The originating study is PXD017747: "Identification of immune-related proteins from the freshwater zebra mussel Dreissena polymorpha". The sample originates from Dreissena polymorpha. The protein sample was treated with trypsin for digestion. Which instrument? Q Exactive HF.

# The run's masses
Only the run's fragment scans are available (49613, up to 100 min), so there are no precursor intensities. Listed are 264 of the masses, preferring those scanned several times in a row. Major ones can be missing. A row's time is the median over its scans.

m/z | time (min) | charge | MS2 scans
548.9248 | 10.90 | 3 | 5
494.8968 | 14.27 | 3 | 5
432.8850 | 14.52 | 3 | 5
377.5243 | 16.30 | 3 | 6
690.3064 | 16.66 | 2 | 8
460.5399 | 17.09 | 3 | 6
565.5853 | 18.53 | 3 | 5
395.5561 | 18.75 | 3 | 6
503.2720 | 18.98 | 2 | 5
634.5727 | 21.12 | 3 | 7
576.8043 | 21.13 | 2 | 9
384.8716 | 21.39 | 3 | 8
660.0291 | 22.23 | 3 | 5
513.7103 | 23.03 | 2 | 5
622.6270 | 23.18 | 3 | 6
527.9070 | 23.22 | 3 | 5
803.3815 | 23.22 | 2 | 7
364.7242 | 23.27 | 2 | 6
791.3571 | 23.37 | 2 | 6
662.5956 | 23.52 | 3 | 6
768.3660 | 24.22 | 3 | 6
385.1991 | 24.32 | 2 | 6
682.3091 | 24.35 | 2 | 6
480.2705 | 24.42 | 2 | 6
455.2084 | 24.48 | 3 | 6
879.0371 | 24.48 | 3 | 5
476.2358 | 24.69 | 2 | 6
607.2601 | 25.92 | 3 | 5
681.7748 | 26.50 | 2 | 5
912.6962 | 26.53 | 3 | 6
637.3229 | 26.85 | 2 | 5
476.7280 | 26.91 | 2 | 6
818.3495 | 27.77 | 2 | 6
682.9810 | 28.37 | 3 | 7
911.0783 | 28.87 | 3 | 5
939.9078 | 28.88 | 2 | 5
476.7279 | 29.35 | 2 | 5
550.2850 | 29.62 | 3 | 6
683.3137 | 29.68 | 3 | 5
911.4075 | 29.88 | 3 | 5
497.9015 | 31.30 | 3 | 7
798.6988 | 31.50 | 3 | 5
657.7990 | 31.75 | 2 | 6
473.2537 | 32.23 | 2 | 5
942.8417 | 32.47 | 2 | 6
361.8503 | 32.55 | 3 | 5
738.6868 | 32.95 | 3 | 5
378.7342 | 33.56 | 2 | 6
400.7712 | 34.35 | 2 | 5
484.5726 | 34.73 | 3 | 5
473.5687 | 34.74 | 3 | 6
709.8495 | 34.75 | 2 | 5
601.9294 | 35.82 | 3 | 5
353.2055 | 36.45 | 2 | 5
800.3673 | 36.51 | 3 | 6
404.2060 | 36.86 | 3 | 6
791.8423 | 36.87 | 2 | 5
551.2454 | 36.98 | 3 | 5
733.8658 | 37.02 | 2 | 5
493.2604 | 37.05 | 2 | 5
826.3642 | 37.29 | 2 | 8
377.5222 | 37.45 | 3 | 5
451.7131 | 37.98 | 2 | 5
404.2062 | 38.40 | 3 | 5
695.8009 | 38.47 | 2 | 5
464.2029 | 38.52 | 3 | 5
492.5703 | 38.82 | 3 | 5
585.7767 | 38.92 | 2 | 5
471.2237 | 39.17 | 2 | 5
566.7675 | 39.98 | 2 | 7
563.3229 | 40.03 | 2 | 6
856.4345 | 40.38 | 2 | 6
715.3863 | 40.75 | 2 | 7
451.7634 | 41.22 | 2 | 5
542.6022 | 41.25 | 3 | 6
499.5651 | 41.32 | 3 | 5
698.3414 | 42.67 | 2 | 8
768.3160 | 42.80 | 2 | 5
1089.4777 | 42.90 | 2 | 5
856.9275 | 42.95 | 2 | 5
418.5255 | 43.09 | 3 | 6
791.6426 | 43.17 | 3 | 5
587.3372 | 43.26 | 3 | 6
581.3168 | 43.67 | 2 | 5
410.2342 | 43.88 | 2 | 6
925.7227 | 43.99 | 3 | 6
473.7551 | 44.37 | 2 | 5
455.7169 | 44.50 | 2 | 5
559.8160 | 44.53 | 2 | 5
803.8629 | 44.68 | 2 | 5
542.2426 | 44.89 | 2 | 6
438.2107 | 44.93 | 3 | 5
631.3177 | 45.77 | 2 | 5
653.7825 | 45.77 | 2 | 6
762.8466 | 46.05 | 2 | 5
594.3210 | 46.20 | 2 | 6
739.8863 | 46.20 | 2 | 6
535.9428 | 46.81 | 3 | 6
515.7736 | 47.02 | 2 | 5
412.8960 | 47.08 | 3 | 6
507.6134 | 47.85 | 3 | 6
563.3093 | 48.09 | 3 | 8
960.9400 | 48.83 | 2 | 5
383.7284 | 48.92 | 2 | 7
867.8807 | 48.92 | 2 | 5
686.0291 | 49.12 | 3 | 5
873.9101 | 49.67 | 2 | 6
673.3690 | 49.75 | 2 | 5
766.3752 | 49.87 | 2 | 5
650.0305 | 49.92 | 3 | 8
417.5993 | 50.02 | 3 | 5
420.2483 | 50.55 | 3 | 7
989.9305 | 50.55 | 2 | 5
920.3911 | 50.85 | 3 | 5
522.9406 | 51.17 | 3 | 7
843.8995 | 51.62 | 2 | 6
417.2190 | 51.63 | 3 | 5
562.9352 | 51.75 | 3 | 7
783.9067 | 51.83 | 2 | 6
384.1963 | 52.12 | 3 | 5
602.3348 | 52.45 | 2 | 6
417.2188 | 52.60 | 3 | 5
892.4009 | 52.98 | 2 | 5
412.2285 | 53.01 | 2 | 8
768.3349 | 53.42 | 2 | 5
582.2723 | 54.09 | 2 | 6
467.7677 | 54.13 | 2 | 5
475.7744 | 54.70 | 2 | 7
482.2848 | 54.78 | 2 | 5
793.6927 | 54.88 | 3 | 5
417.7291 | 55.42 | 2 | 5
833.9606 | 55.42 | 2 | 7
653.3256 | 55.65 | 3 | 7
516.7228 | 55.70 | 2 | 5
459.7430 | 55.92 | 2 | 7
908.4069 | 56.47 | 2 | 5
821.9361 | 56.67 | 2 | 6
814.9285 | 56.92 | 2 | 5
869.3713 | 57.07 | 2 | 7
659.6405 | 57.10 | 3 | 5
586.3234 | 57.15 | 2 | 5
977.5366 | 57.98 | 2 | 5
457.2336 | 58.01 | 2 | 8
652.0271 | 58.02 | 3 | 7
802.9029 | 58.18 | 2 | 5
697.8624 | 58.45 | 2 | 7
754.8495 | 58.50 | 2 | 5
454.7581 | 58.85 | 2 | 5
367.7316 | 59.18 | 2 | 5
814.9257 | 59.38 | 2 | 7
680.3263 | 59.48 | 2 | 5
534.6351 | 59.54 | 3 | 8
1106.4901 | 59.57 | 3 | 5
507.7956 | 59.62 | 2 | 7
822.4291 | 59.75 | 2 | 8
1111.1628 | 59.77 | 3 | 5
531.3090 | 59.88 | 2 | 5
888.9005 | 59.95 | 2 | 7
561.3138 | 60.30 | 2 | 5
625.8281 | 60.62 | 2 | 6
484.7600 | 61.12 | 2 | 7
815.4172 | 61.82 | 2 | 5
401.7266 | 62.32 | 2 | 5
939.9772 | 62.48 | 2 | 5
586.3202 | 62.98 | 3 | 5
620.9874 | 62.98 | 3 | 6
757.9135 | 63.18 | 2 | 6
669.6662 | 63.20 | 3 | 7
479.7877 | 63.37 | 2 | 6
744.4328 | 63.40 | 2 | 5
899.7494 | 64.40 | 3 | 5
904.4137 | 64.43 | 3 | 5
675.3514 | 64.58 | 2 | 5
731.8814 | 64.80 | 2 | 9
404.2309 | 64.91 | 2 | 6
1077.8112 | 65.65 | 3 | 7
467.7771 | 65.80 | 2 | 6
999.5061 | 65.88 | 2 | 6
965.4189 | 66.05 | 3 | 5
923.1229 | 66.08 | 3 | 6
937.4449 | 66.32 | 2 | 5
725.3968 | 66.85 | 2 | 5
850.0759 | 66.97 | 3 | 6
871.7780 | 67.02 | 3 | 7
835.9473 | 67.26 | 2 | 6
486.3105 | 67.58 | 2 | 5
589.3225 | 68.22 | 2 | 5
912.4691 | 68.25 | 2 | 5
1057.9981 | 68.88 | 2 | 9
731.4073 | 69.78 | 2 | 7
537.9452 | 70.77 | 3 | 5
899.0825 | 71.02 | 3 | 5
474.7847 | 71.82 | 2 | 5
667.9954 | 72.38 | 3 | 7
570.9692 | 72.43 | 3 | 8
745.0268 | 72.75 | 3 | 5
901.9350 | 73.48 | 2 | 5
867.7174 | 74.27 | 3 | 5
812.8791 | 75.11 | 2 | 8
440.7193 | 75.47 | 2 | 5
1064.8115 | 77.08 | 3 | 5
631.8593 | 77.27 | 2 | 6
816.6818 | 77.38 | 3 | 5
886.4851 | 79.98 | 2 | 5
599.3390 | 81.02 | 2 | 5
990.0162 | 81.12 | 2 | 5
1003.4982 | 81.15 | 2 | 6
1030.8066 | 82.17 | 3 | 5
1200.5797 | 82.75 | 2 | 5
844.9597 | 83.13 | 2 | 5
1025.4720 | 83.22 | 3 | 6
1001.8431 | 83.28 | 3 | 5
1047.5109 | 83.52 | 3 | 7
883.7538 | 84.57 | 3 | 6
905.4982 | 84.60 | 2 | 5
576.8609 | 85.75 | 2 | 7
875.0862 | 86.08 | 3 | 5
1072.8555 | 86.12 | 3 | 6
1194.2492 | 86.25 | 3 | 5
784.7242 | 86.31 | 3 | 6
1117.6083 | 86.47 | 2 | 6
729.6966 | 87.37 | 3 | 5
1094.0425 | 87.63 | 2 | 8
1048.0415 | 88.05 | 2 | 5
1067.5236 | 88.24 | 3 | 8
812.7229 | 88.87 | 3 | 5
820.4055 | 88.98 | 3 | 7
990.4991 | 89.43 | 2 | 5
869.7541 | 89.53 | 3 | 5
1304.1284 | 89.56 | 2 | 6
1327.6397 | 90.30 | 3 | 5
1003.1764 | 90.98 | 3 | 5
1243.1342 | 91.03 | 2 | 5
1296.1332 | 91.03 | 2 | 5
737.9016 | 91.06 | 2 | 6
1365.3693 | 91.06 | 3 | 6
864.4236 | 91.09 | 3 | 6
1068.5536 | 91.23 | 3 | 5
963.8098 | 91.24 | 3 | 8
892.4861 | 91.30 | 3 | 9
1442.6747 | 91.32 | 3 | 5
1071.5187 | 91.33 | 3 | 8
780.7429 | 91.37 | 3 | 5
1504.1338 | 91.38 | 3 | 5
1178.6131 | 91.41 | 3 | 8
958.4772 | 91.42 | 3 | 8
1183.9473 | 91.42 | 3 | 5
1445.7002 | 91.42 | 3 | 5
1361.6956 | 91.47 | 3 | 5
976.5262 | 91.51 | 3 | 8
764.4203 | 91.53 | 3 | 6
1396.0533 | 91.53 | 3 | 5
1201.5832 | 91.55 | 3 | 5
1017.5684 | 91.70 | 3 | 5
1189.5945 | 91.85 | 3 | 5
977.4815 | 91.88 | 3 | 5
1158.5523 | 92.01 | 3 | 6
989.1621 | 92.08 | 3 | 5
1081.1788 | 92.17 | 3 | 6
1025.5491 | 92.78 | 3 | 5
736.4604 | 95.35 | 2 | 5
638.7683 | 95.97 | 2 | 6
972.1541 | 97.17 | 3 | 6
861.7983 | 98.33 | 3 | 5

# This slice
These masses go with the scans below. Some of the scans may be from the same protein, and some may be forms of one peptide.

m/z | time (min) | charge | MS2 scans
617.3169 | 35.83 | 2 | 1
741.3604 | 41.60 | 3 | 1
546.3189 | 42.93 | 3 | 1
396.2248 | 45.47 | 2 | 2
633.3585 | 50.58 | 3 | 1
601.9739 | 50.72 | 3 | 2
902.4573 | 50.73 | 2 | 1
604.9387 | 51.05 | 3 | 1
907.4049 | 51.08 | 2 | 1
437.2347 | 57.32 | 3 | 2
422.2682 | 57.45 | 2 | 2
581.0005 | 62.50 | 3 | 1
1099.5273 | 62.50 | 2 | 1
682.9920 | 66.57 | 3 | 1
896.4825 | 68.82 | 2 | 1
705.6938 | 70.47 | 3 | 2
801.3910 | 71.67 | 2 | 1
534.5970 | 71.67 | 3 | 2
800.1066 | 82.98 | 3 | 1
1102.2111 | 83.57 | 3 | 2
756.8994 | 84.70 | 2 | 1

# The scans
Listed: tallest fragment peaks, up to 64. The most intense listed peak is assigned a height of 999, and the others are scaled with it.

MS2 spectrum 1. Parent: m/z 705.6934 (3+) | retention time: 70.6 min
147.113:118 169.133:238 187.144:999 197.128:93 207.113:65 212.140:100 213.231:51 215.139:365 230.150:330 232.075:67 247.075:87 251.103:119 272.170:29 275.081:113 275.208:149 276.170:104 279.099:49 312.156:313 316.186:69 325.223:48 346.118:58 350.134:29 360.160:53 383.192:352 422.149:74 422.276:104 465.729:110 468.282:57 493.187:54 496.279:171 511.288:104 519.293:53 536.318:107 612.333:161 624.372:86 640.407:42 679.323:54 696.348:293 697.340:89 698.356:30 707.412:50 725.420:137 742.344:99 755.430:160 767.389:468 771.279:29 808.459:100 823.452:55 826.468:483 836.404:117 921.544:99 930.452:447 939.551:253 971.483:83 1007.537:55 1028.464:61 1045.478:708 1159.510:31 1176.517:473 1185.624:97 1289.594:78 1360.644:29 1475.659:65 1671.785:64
Interpreted peaks: nothing assigned
Best match: none found

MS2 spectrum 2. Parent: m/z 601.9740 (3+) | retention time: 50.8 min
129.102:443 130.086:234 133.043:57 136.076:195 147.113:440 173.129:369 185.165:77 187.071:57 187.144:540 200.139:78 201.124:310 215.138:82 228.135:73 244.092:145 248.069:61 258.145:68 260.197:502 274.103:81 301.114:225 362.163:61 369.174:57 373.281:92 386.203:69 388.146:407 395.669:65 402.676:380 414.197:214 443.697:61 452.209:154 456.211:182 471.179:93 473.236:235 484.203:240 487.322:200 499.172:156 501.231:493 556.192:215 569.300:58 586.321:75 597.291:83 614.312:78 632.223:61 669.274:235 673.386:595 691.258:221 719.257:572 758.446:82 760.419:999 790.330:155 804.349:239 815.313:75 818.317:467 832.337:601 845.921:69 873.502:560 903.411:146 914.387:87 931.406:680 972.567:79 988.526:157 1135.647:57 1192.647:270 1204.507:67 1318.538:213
Interpreted peaks: 129.10 is y1-18; 130.09 is y1-17; 133.04 is immonium C(cam); 136.08 is immonium Y; 147.11 is y1; 173.13 is a2; 187.07 is internal-GE; 187.14 is y3(2+); 200.14 is internal-NI-28; 201.12 is b2; 228.14 is internal-NI; 244.09 is internal-EN; 248.07 is internal-SC(cam); 258.15 is internal-LSG; 260.20 is y2; 274.10 is internal-SGE; 301.11 is internal-GEN; 373.28 is y3; 388.15 is internal-SGEN; 414.20 is internal-GENI; 487.32 is y4; 499.17 is internal-SC(cam)NH; 669.27 is b6; 673.39 is y6; 760.42 is y7; 804.35 is a7; 815.31 is b7-17; 832.34 is b7; 845.92 is y15(2+); 873.50 is y8; 903.41 is a8; 914.39 is b8-17; 931.41 is b8; 972.57 is y9; 1192.65 is y11
Best match: ISC(cam)NHGYVLSGENIIK
P(correct): 0.99
Alternatives: n/a

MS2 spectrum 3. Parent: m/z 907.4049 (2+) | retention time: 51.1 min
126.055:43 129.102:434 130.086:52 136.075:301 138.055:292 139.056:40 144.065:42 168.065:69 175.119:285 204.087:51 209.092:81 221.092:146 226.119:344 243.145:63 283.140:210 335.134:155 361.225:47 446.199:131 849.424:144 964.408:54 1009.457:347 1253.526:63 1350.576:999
Interpreted peaks: 136.08 is immonium Y; 175.12 is y1; 221.09 is b2; 243.15 is internal-NK; 335.13 is b3; 446.20 is b4-17; 849.42 is y6; 1009.46 is y7; 1253.53 is y9; 1350.58 is y10
Best match: YGNKPEDC(cam)PYLWDR via the M+1 peak
P(correct): 0.99
Alternatives: n/a

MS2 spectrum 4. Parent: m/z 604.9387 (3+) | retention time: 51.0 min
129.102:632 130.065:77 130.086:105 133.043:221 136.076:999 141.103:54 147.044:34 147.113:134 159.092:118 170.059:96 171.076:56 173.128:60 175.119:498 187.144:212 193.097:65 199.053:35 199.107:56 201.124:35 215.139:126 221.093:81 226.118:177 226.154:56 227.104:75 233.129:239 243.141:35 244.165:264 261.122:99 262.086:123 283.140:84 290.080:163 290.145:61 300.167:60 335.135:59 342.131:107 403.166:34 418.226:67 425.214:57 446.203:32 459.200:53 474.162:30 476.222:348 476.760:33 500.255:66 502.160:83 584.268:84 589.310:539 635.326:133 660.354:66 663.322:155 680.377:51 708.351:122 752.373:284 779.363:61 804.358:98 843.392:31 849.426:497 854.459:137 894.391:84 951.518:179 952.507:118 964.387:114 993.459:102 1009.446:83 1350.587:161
Interpreted peaks: 133.04 is immonium C(cam); 136.08 is immonium Y; 159.09 is immonium W; 175.12 is y1; 193.10 is a2; 199.11 is internal-PE-28; 221.09 is b2; 226.15 is internal-KP; 227.10 is internal-PE; 233.13 is internal-PY-28; 261.12 is internal-PY; 290.15 is y2; 300.17 is internal-GNK; 335.14 is b3; 342.13 is internal-PED; 425.21 is y6(2+); 446.20 is b4-17; 459.20 is y3-17; 476.22 is y3; 502.16 is internal-PEDC(cam); 589.31 is y4; 752.37 is y5; 804.36 is b7; 849.43 is y6; 964.39 is b8; 1009.45 is y7; 1350.59 is y10
Best match: YGNKPEDC(cam)PYLWDR
P(correct): 0.99
Alternatives: n/a

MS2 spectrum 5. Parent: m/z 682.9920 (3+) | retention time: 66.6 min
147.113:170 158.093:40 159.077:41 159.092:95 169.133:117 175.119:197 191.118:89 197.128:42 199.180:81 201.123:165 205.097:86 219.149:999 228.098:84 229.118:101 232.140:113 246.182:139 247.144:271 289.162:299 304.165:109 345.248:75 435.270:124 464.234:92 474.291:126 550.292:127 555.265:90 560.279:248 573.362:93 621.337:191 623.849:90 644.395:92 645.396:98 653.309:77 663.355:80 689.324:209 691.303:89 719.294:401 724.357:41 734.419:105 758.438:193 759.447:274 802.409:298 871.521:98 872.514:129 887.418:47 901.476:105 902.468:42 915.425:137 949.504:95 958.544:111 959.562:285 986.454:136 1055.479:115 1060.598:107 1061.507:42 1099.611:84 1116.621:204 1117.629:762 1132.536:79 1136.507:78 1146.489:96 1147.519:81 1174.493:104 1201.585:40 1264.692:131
Interpreted peaks: 158.09 is y1-17; 175.12 is y1; 435.27 is y3; 550.29 is y4; 555.27 is y9(2+); 621.34 is y5; 663.36 is b6; 734.42 is y6; 949.50 is y8
Best match: VHNQALNC(cam)C(cam)SQLADLFR via the M+1 peak
P(correct): 0.75
Alternatives: VHNQALN(deam)C(cam)C(cam)SQLADLFR (confidence 0.15)

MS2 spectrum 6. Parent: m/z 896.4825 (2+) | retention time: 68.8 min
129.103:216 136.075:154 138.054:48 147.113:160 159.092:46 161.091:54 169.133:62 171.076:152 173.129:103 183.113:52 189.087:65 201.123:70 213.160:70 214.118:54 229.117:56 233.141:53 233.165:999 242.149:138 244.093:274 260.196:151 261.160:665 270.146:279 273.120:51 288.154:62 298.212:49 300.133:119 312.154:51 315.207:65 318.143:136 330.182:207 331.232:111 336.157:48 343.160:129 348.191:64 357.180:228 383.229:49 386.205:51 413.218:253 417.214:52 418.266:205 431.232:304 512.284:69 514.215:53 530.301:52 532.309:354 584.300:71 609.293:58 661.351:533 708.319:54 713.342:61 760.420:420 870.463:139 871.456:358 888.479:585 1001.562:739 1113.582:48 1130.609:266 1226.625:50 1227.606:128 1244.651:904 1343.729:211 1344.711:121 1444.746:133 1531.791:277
Interpreted peaks: 129.10 is y1-18; 147.11 is y1; 161.09 is internal-ST-28; 171.08 is internal-ST-18; 173.13 is internal-TV-28; 183.11 is internal-TV-18; 189.09 is internal-ST; 201.12 is internal-TV; 214.12 is internal-VN; 229.12 is internal-VE; 233.17 is a2; 242.15 is internal-IQ; 244.09 is internal-NE; 260.20 is y2; 261.16 is b2; 270.15 is internal-STV-18; 273.12 is internal-NSA; 288.15 is internal-STV; 318.14 is internal-FST-18; 330.18 is b3-18; 331.23 is y3; 336.16 is internal-FST; 343.16 is internal-VNE; 348.19 is b3; 386.21 is internal-NSAL; 418.27 is y4; 431.23 is b4-18; 530.30 is b5-18; 532.31 is y5; 661.35 is y6; 760.42 is y7; 870.46 is y8-18; 871.46 is y8-17; 888.48 is y8; 1001.56 is y9; 1113.58 is b10-18; 1130.61 is y10; 1226.63 is y11-18; 1244.65 is y11; 1343.73 is y12; 1531.79 is y14
Best match: LFSTVNEIQVENSALK
P(correct): 0.99
Alternatives: n/a

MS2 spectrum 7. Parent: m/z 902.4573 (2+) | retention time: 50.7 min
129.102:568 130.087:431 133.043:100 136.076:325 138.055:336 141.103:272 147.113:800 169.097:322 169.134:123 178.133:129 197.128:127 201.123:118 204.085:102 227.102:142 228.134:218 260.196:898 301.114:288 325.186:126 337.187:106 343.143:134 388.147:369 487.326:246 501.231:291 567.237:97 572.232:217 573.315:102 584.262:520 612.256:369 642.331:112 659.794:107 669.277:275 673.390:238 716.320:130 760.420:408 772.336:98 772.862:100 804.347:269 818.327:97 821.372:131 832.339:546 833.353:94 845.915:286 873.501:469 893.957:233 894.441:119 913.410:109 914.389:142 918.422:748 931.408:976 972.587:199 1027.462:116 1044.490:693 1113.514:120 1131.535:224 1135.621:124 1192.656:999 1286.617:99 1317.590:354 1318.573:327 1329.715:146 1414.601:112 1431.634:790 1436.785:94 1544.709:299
Same neutral mass as scan 2, at another charge and at about the same time. Recurring here: scan 2's y1, y2, y4, y6, y7, y8, y11 and y15(2+).
Interpreted peaks: 129.10 is y1-18; 130.09 is y1-17; 133.04 is immonium C(cam); 136.08 is immonium Y; 147.11 is y1; 201.12 is b2; 228.13 is internal-NI; 260.20 is y2; 301.11 is internal-GEN; 343.14 is b3-18; 388.15 is internal-SGEN; 487.33 is y4; 584.26 is a5; 612.26 is b5; 669.28 is b6; 673.39 is y6; 716.32 is b13(2+); 760.42 is y7; 772.86 is b14(2+); 804.35 is a7; 832.34 is b7; 845.92 is y15(2+); 873.50 is y8; 914.39 is b8-17; 931.41 is b8; 1027.46 is b9-17; 1044.49 is b9; 1113.51 is b10-18; 1131.54 is b10; 1192.66 is y11; 1317.59 is b12; 1329.72 is y12; 1414.60 is b13-17; 1431.63 is b13; 1544.71 is b14
Best match: ISC(cam)NHGYVLSGENIIK
P(correct): 0.99
Alternatives: n/a

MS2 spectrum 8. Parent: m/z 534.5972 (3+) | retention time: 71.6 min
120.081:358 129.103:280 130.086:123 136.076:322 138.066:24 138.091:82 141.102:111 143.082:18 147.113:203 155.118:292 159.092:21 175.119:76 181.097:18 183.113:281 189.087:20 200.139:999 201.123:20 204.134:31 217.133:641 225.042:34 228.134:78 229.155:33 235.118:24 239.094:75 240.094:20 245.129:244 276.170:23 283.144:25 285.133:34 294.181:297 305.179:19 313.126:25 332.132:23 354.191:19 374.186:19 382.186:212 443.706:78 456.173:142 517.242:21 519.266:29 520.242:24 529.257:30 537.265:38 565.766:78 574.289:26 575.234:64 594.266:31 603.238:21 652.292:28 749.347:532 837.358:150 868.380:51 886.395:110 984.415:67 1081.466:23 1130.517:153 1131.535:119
Interpreted peaks: 120.08 is immonium F; 129.10 is y1-18; 130.09 is y1-17; 147.11 is y1; 200.14 is a2; 217.13 is internal-PF-28; 228.13 is b2; 235.12 is internal-HP; 245.13 is internal-PF; 276.17 is y2-18; 285.13 is internal-FH; 294.18 is y2; 382.19 is internal-PFH; 443.71 is y7(2+); 456.17 is internal-PDQD; 517.24 is y8(2+); 520.24 is y4-17; 529.26 is internal-FPFH; 537.27 is y4; 565.77 is y9(2+); 594.27 is internal-PFHPD; 603.24 is internal-PDQDF; 652.29 is y5; 749.35 is y6; 868.38 is y7-18; 886.40 is y7; 1130.52 is y9
Best match: NLPFPFHPDQDFK
P(correct): 0.99
Alternatives: n/a

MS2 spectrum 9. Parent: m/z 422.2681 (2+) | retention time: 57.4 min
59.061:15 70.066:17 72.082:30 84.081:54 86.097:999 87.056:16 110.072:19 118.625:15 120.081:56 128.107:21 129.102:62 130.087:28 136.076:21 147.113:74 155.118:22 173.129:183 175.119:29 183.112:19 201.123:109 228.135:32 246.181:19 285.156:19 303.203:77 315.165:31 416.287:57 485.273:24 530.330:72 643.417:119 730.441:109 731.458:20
Interpreted peaks: 72.08 is immonium V; 84.08 is immonium K-17; 86.10 is immonium L/I; 87.06 is a1; 129.10 is y1-18; 130.09 is y1-17; 147.11 is y1; 173.13 is internal-LS-28; 183.11 is internal-LS-18; 201.12 is internal-LS; 228.14 is b2; 246.18 is y2; 315.17 is b3; 416.29 is y4; 485.27 is b5
Best match: (carb)-ALSLGLVK
P(correct): 0.75
Alternatives: n/a

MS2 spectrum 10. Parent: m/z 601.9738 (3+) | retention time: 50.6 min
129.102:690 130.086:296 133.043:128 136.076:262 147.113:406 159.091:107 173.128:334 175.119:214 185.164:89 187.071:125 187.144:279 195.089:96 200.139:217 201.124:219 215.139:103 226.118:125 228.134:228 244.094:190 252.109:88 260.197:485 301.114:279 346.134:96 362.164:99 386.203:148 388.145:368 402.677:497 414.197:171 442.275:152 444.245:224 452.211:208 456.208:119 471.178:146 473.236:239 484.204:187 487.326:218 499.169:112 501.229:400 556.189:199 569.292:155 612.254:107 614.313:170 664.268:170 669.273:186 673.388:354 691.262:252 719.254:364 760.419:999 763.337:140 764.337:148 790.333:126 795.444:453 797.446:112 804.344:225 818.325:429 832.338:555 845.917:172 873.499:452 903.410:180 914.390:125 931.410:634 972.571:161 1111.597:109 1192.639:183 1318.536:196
The same neutral mass as scan 7, in a different charge state and at about the same time. Recurring here: that scan's y1, y2, y4, y6, y7, y8, y11 and y15(2+).
Interpreted peaks: 129.10 is y1-18; 130.09 is y1-17; 133.04 is immonium C(cam); 136.08 is immonium Y; 147.11 is y1; 173.13 is a2; 187.07 is internal-GE; 187.14 is y3(2+); 195.09 is internal-HG; 200.14 is internal-NI-28; 201.12 is b2; 228.13 is internal-NI; 244.09 is internal-EN; 252.11 is internal-NH; 260.20 is y2; 301.11 is internal-GEN; 388.15 is internal-SGEN; 414.20 is internal-GENI; 487.33 is y4; 499.17 is internal-SC(cam)NH; 612.25 is b5; 669.27 is b6; 673.39 is y6; 760.42 is y7; 764.34 is b14-17(2+); 804.34 is a7; 832.34 is b7; 845.92 is y15(2+); 873.50 is y8; 903.41 is a8; 914.39 is b8-17; 931.41 is b8; 972.57 is y9; 1192.64 is y11
Best match: ISC(cam)NHGYVLSGENIIK
P(correct): 0.99
Alternatives: n/a

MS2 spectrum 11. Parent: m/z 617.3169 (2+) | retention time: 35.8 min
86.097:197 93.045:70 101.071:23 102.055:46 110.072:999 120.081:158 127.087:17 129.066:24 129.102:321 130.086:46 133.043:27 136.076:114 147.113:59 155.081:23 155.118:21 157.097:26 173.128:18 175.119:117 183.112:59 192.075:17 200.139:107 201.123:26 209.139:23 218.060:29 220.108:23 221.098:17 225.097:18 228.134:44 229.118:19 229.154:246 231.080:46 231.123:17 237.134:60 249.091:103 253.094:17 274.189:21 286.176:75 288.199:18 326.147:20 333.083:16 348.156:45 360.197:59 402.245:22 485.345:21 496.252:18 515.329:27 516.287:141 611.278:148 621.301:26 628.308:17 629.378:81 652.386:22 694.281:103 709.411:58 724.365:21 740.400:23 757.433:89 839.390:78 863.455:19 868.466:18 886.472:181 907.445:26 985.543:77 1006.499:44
Interpreted peaks: 86.10 is immonium L/I; 101.07 is immonium Q; 102.06 is immonium E; 175.12 is y1; 221.10 is a2; 231.08 is b2-18; 249.09 is b2; 348.16 is b3; 360.20 is y3; 516.29 is y5; 629.38 is y6; 740.40 is y7-17; 757.43 is y7; 868.47 is y8-18; 886.47 is y8; 985.54 is y9
Best match: M(ox)TVEQIGVGQR
P(correct): 0.99
Alternatives: n/a

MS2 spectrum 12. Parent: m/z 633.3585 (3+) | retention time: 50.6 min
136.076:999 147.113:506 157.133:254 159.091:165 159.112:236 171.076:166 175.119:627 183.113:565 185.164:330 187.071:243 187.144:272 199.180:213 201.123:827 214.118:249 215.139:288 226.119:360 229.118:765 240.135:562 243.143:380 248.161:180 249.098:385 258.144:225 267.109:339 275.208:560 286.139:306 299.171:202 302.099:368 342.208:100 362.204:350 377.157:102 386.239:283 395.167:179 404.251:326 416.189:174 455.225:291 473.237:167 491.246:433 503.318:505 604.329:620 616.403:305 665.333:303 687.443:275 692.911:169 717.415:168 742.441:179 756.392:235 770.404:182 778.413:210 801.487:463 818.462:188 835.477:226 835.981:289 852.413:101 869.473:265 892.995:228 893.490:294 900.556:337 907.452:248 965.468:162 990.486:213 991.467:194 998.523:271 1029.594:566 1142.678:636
Interpreted peaks: 147.11 is y1; 187.07 is internal-GE; 201.12 is a2; 214.12 is internal-VN; 229.12 is b2; 258.14 is a3; 275.21 is y2; 286.14 is b3; 299.17 is internal-NAL; 302.10 is internal-DGE; 386.24 is y3-18; 404.25 is y3; 491.25 is b9-17(2+); 503.32 is y4; 616.40 is y5; 687.44 is y6; 692.91 is y12(2+); 742.44 is y13(2+); 756.39 is b7; 801.49 is y7; 835.48 is y15(2+); 835.98 is y15(2+) isotope; 869.47 is b8; 893.00 is y16(2+); 893.49 is y16(2+) isotope; 900.56 is y8; 998.52 is b9; 1029.59 is y9; 1142.68 is y10
Best match: LDGEVNKLEVNALVEKK
P(correct): 0.99
Alternatives: n/a

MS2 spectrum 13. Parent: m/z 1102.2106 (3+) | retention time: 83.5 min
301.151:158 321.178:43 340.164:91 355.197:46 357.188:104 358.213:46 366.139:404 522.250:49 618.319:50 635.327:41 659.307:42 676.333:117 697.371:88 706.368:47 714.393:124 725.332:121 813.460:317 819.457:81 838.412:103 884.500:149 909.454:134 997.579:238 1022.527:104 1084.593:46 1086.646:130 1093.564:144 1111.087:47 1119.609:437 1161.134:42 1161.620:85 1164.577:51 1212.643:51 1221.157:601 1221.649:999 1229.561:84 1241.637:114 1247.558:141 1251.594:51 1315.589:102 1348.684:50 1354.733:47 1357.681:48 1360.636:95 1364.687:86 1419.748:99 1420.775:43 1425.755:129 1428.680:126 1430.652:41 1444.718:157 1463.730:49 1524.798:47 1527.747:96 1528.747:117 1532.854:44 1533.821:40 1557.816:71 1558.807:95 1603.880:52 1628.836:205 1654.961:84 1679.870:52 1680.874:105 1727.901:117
Interpreted peaks: nothing assigned
Best match: none found

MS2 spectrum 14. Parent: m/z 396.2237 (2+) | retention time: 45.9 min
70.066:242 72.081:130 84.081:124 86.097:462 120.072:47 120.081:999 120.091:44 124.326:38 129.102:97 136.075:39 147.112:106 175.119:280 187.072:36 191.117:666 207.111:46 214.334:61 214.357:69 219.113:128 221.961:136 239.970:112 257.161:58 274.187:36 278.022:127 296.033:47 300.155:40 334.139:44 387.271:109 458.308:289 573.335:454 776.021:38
Interpreted peaks: 72.08 is immonium V; 86.10 is immonium L/I; 120.08 is immonium F; 175.12 is y1; 187.07 is internal-DA; 191.12 is a2; 219.11 is b2; 257.16 is y2-17; 274.19 is y2; 300.16 is internal-DAI; 334.14 is b3; 387.27 is y3; 458.31 is y4; 573.34 is y5
Best match: AFDAIVR
P(correct): 0.98
Alternatives: n/a

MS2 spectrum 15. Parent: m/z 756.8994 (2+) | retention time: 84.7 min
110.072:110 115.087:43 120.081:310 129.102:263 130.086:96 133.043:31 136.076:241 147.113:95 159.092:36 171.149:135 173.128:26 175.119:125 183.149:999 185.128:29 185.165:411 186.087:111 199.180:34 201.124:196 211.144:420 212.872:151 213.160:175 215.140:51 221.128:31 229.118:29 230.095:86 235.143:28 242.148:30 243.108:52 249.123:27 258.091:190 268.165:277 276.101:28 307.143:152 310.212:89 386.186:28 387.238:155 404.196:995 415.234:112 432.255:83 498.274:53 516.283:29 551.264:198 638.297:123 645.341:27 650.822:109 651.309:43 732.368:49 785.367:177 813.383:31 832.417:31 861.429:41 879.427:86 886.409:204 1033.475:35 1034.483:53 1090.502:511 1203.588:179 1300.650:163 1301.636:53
Interpreted peaks: 120.08 is immonium F; 129.10 is y1-18; 130.09 is y1-17; 133.04 is immonium C(cam); 147.11 is y1; 183.15 is internal-LP-28; 185.17 is a2; 211.14 is internal-LP; 213.16 is b2; 221.13 is internal-FT-28; 230.10 is internal-PC(cam)-28; 249.12 is internal-FT; 258.09 is internal-PC(cam); 268.17 is internal-PLG; 307.14 is y2; 310.21 is b3; 386.19 is y3-18; 404.20 is y3; 415.23 is internal-PLGF; 516.28 is internal-PLGFT; 551.26 is y4; 638.30 is y5; 650.82 is y11(2+); 785.37 is y6; 886.41 is y7; 1033.48 is y8; 1090.50 is y9; 1203.59 is y10; 1300.65 is y11
Best match: VLPLGFTFSFPC(cam)K
P(correct): 0.99
Alternatives: n/a

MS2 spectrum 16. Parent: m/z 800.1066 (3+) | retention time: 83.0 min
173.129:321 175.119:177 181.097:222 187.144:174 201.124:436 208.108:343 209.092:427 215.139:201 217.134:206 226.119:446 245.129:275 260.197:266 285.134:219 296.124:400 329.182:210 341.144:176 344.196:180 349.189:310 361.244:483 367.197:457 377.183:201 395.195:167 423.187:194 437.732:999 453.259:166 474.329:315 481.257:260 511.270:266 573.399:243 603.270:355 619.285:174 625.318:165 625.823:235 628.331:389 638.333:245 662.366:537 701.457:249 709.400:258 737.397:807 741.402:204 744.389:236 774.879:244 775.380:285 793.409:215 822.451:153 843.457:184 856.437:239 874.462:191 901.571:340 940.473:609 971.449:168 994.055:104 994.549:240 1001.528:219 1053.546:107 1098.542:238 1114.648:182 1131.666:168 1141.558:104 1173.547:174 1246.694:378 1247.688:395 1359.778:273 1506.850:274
Interpreted peaks: 173.13 is internal-SI-28; 187.14 is internal-IT-28; 201.12 is internal-SI; 208.11 is b2-18; 209.09 is b2-17; 215.14 is internal-IT; 217.13 is internal-PF-28; 226.12 is b2; 245.13 is internal-PF; 260.20 is y2; 285.13 is internal-HF; 296.12 is b3-17; 329.18 is internal-SIQ; 344.20 is internal-VPF; 361.24 is y3; 395.20 is b4-17; 437.73 is b8-18(2+); 474.33 is y4; 481.26 is internal-PFVH; 511.27 is b9-18(2+); 573.40 is y5; 625.32 is b11-18(2+); 625.82 is b11-18(2+) isotope; 638.33 is b6-18; 701.46 is y6; 737.40 is b7-18; 822.45 is y14(2+); 874.46 is b8-18; 901.57 is y8; 994.06 is y17(2+); 994.55 is y17(2+) isotope; 1114.65 is y10-17; 1131.67 is y10; 1246.69 is y11; 1247.69 is y11 isotope; 1359.78 is y12; 1506.85 is y13
Best match: QPSVPFVHFIDTESIQVITIK
P(correct): 0.99
Alternatives: n/a

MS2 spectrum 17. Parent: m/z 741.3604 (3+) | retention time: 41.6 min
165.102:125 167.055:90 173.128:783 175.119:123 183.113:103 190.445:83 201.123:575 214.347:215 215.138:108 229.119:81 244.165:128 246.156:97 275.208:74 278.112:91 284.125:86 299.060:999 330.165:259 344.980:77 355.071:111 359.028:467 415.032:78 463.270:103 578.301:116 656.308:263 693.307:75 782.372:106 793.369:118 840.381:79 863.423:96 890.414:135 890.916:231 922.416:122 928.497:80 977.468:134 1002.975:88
Interpreted peaks: nothing assigned
Best match: unassigned

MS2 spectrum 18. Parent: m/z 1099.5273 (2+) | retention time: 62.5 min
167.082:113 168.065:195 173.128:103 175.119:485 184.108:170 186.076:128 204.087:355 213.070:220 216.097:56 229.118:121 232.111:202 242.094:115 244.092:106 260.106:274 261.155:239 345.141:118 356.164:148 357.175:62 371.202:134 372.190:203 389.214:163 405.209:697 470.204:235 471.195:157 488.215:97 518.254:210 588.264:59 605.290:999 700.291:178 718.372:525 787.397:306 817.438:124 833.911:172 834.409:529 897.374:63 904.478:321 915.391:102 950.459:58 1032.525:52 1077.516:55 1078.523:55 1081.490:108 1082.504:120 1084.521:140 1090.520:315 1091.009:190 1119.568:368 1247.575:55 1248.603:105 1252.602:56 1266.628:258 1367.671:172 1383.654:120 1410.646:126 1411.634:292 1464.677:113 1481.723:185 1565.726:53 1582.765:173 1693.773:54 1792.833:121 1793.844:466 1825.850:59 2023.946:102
Interpreted peaks: 216.10 is internal-TN; 229.12 is internal-LD; 232.11 is a2; 242.09 is b2-18; 244.09 is internal-DQ; 260.11 is b2; 261.16 is y2; 345.14 is internal-DQT; 356.16 is b3-17; 357.18 is internal-LDQ; 371.20 is y3-18; 372.19 is y3-17; 389.21 is y3; 470.20 is b4-18; 471.20 is b4-17; 488.22 is b4; 518.25 is y4; 588.26 is y5-17; 605.29 is y5; 700.29 is b6-17; 718.37 is y6; 817.44 is y7; 904.48 is y8; 915.39 is b8-17; 1032.53 is y9; 1090.52 is precursor-18(2+); 1091.01 is precursor-17(2+); 1119.57 is y10; 1248.60 is y11-18; 1266.63 is y11; 1367.67 is y12; 1464.68 is y13-17; 1481.72 is y13; 1565.73 is y14-17; 1582.77 is y14; 1693.77 is y15-17; 1825.85 is y16
Best match: QMLDQTNTFSQSVISEQNK
P(correct): 0.50
Alternatives: QMIDQTNTFSQSVISEQNK (confidence 0.50)
Further peaks fit a co-eluting peptide: SIQSDRVC(cam)GLMYPGLDTER/2 at m/z 1099.02, with 175.12 is y1; 405.21 is y3; 787.40 is y7; 950.46 is y8; 1081.49 is y9; 1410.65 is b12; 1411.63 is y12; 1792.83 is b16

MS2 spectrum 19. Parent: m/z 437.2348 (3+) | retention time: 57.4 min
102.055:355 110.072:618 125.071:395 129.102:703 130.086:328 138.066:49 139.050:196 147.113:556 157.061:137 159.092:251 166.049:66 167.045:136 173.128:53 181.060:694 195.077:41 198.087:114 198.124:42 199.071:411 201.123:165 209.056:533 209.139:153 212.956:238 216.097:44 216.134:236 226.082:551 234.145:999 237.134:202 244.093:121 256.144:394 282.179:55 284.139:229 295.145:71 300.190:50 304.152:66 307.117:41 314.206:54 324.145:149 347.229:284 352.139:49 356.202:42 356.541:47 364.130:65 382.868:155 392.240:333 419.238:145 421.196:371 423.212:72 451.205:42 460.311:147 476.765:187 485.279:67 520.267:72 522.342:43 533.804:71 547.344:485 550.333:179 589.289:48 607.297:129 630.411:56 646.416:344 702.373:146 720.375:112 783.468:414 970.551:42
Interpreted peaks: nothing assigned
Best match: no peptide assigned

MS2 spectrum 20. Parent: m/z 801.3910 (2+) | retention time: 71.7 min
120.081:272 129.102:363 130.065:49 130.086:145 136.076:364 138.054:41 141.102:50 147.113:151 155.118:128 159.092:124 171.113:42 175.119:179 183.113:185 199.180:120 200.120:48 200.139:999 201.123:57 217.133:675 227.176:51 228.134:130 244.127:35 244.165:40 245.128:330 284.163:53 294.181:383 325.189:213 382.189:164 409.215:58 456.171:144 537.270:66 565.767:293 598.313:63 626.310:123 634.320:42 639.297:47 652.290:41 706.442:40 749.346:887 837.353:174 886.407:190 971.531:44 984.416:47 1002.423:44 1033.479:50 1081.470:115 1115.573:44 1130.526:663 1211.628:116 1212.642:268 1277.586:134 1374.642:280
The same neutral mass as scan 8, in a different charge state and at about the same time. Recurring here: scan 8's y1, y2, y4, y5, y6, y7, y9 and y9(2+).
Interpreted peaks: 120.08 is immonium F; 129.10 is y1-18; 130.09 is y1-17; 147.11 is y1; 200.14 is a2; 217.13 is internal-PF-28; 228.13 is b2; 245.13 is internal-PF; 294.18 is y2; 325.19 is b3; 382.19 is internal-PFH; 409.22 is y3; 456.17 is internal-PDQD; 537.27 is y4; 565.77 is y9(2+); 626.31 is internal-PFPFH; 639.30 is y10(2+); 652.29 is y5; 749.35 is y6; 886.41 is y7; 1033.48 is y8; 1130.53 is y9; 1277.59 is y10; 1374.64 is y11
Best match: NLPFPFHPDQDFK
P(correct): 0.99
Alternatives: n/a

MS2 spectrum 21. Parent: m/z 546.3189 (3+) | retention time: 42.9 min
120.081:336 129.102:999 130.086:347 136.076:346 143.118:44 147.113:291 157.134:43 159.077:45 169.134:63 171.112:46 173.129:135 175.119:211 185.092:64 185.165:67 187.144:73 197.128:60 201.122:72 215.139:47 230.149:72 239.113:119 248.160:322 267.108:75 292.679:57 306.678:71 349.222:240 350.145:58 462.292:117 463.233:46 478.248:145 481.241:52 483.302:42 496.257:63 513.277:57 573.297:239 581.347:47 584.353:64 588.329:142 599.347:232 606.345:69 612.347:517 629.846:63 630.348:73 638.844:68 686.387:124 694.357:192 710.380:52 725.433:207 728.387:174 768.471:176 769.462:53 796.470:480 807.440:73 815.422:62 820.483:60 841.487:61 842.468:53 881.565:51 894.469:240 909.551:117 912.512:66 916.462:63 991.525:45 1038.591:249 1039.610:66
Interpreted peaks: 129.10 is y1-18; 130.09 is y1-17; 147.11 is y1; 185.17 is a2; 187.14 is internal-TL-28; 197.13 is internal-TL-18; 215.14 is internal-TL; 230.15 is y2-18; 239.11 is internal-HT; 248.16 is y2; 267.11 is internal-EH; 306.68 is b5(2+); 462.29 is y4; 481.24 is internal-LEHT; 483.30 is b4; 513.28 is internal-LRNE; 581.35 is y5-18; 584.35 is a5; 588.33 is b10(2+); 599.35 is y5; 612.35 is b5; 629.85 is b11-18(2+); 630.35 is b11-17(2+); 638.84 is b11(2+); 686.39 is b12-18(2+); 710.38 is y6-18; 725.43 is b6; 728.39 is y6; 768.47 is a7; 796.47 is b7; 841.49 is y7; 909.55 is b8; 912.51 is y8; 1038.59 is b9
Best match: VLRNELALEHTLTK
P(correct): 0.99
Alternatives: n/a

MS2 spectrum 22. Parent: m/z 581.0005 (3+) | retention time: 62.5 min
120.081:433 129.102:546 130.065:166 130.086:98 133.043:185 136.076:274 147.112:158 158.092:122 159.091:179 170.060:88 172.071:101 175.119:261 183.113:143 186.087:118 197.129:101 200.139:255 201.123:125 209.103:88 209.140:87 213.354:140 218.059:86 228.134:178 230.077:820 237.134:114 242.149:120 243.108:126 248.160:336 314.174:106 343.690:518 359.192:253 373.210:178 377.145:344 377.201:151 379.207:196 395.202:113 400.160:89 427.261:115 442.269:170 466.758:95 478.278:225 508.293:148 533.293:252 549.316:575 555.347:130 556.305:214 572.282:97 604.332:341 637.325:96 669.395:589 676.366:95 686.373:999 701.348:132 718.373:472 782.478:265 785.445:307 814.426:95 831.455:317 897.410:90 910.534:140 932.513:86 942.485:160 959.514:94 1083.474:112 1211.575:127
Interpreted peaks: 129.10 is y1-18; 130.09 is y1-17; 147.11 is y1; 200.14 is a2; 228.13 is b2; 243.11 is internal-NAG; 248.16 is y2; 359.19 is y3-18; 377.20 is y3; 427.26 is b4; 442.27 is internal-LKAE; 533.29 is y5; 556.31 is b5; 604.33 is y6; 669.40 is b6; 701.35 is y7-17; 718.37 is y7; 782.48 is b7; 814.43 is y8-17; 831.46 is y8; 910.53 is b8; 942.49 is y9-17; 959.51 is y9
Best match: NLKAELLQLNAGVETK
P(correct): 0.50
Alternatives: NLKAEILQLNAGVETK (confidence 0.50)

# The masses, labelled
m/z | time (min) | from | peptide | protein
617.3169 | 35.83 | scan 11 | M(ox)TVEQIGVGQR | Sushi domain-containing protein (A0A9D4CB96)
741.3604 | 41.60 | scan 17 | unknown | -
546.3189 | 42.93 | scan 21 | VLRNELALEHTLTK | C1q domain-containing protein (A0A9D4G9X7)
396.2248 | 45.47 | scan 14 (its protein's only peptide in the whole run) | AFDAIVR | Uncharacterized protein (A0A9D4M7J5) (rests on one peptide)
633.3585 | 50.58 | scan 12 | LDGEVNKLEVNALVEKK | Sushi domain-containing protein (A0A9D4CB96)
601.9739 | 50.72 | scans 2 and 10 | ISC(cam)NHGYVLSGENIIK | Sushi domain-containing protein (A0A9D4CB96)
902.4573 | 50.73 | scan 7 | ISC(cam)NHGYVLSGENIIK | Sushi domain-containing protein (A0A9D4CB96)
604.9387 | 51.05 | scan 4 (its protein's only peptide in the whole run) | YGNKPEDC(cam)PYLWDR | Glycogen debranching enzyme glucanotransferase domain-containing protein (A0A9D4IKY2) (rests on one peptide)
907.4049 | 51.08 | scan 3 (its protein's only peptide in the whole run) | YGNKPEDC(cam)PYLWDR via the M+1 peak | Glycogen debranching enzyme glucanotransferase domain-containing protein (A0A9D4IKY2) (rests on one peptide)
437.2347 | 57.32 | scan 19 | unknown | -
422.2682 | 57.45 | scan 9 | (carb)-ALSLGLVK (uncertain) | 26S proteasome non-ATPase regulatory subunit 13 (A0A9D4CXK3), if the peptide is right
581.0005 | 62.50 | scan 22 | NLKAELLQLNAGVETK (I or L uncertain) | Sushi domain-containing protein (A0A9D4CB96)
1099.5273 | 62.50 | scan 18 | QMLDQTNTFSQSVISEQNK (I or L uncertain) | Sushi domain-containing protein (A0A9D4CB96)
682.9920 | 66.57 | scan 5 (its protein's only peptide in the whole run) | VHNQALNC(cam)C(cam)SQLADLFR via the M+1 peak (uncertain) | Uncharacterized protein (A0A9D4M7J5) (rests on one peptide)
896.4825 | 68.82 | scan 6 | LFSTVNEIQVENSALK | Sushi domain-containing protein (A0A9D4CB96)
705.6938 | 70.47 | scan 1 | unknown | -
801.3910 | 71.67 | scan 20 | NLPFPFHPDQDFK | Galectin (A0A9D4KU84)
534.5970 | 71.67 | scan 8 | NLPFPFHPDQDFK | Galectin (A0A9D4KU84)
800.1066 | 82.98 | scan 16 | QPSVPFVHFIDTESIQVITIK | Galectin (A0A9D4KU84)
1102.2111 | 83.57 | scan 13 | unknown | -
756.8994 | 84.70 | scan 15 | VLPLGFTFSFPC(cam)K | Phosphotransferase (A0A9D3YXX0)

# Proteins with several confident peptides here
- Scans 2, 6, 7, 10, 11, 12, 18 and 22: 6 peptides of Sushi domain-containing protein (DPMN_063350, A0A9D4CB96). These scans cover residues 58-68, 105-120, 177-195, 210-226, 234-249 and 308-323 of its 553 residues.
- Scans 5 and 14: 2 peptides of Uncharacterized protein (DPMN_034444, A0A9D4M7J5). These scans cover residues 212-218 and 288-304 of its 558 residues.
- Scans 8, 16 and 20: 2 peptides of Galectin (DPMN_087445, A0A9D4KU84). These scans cover residues 7-27 and 86-98 of its 146 residues.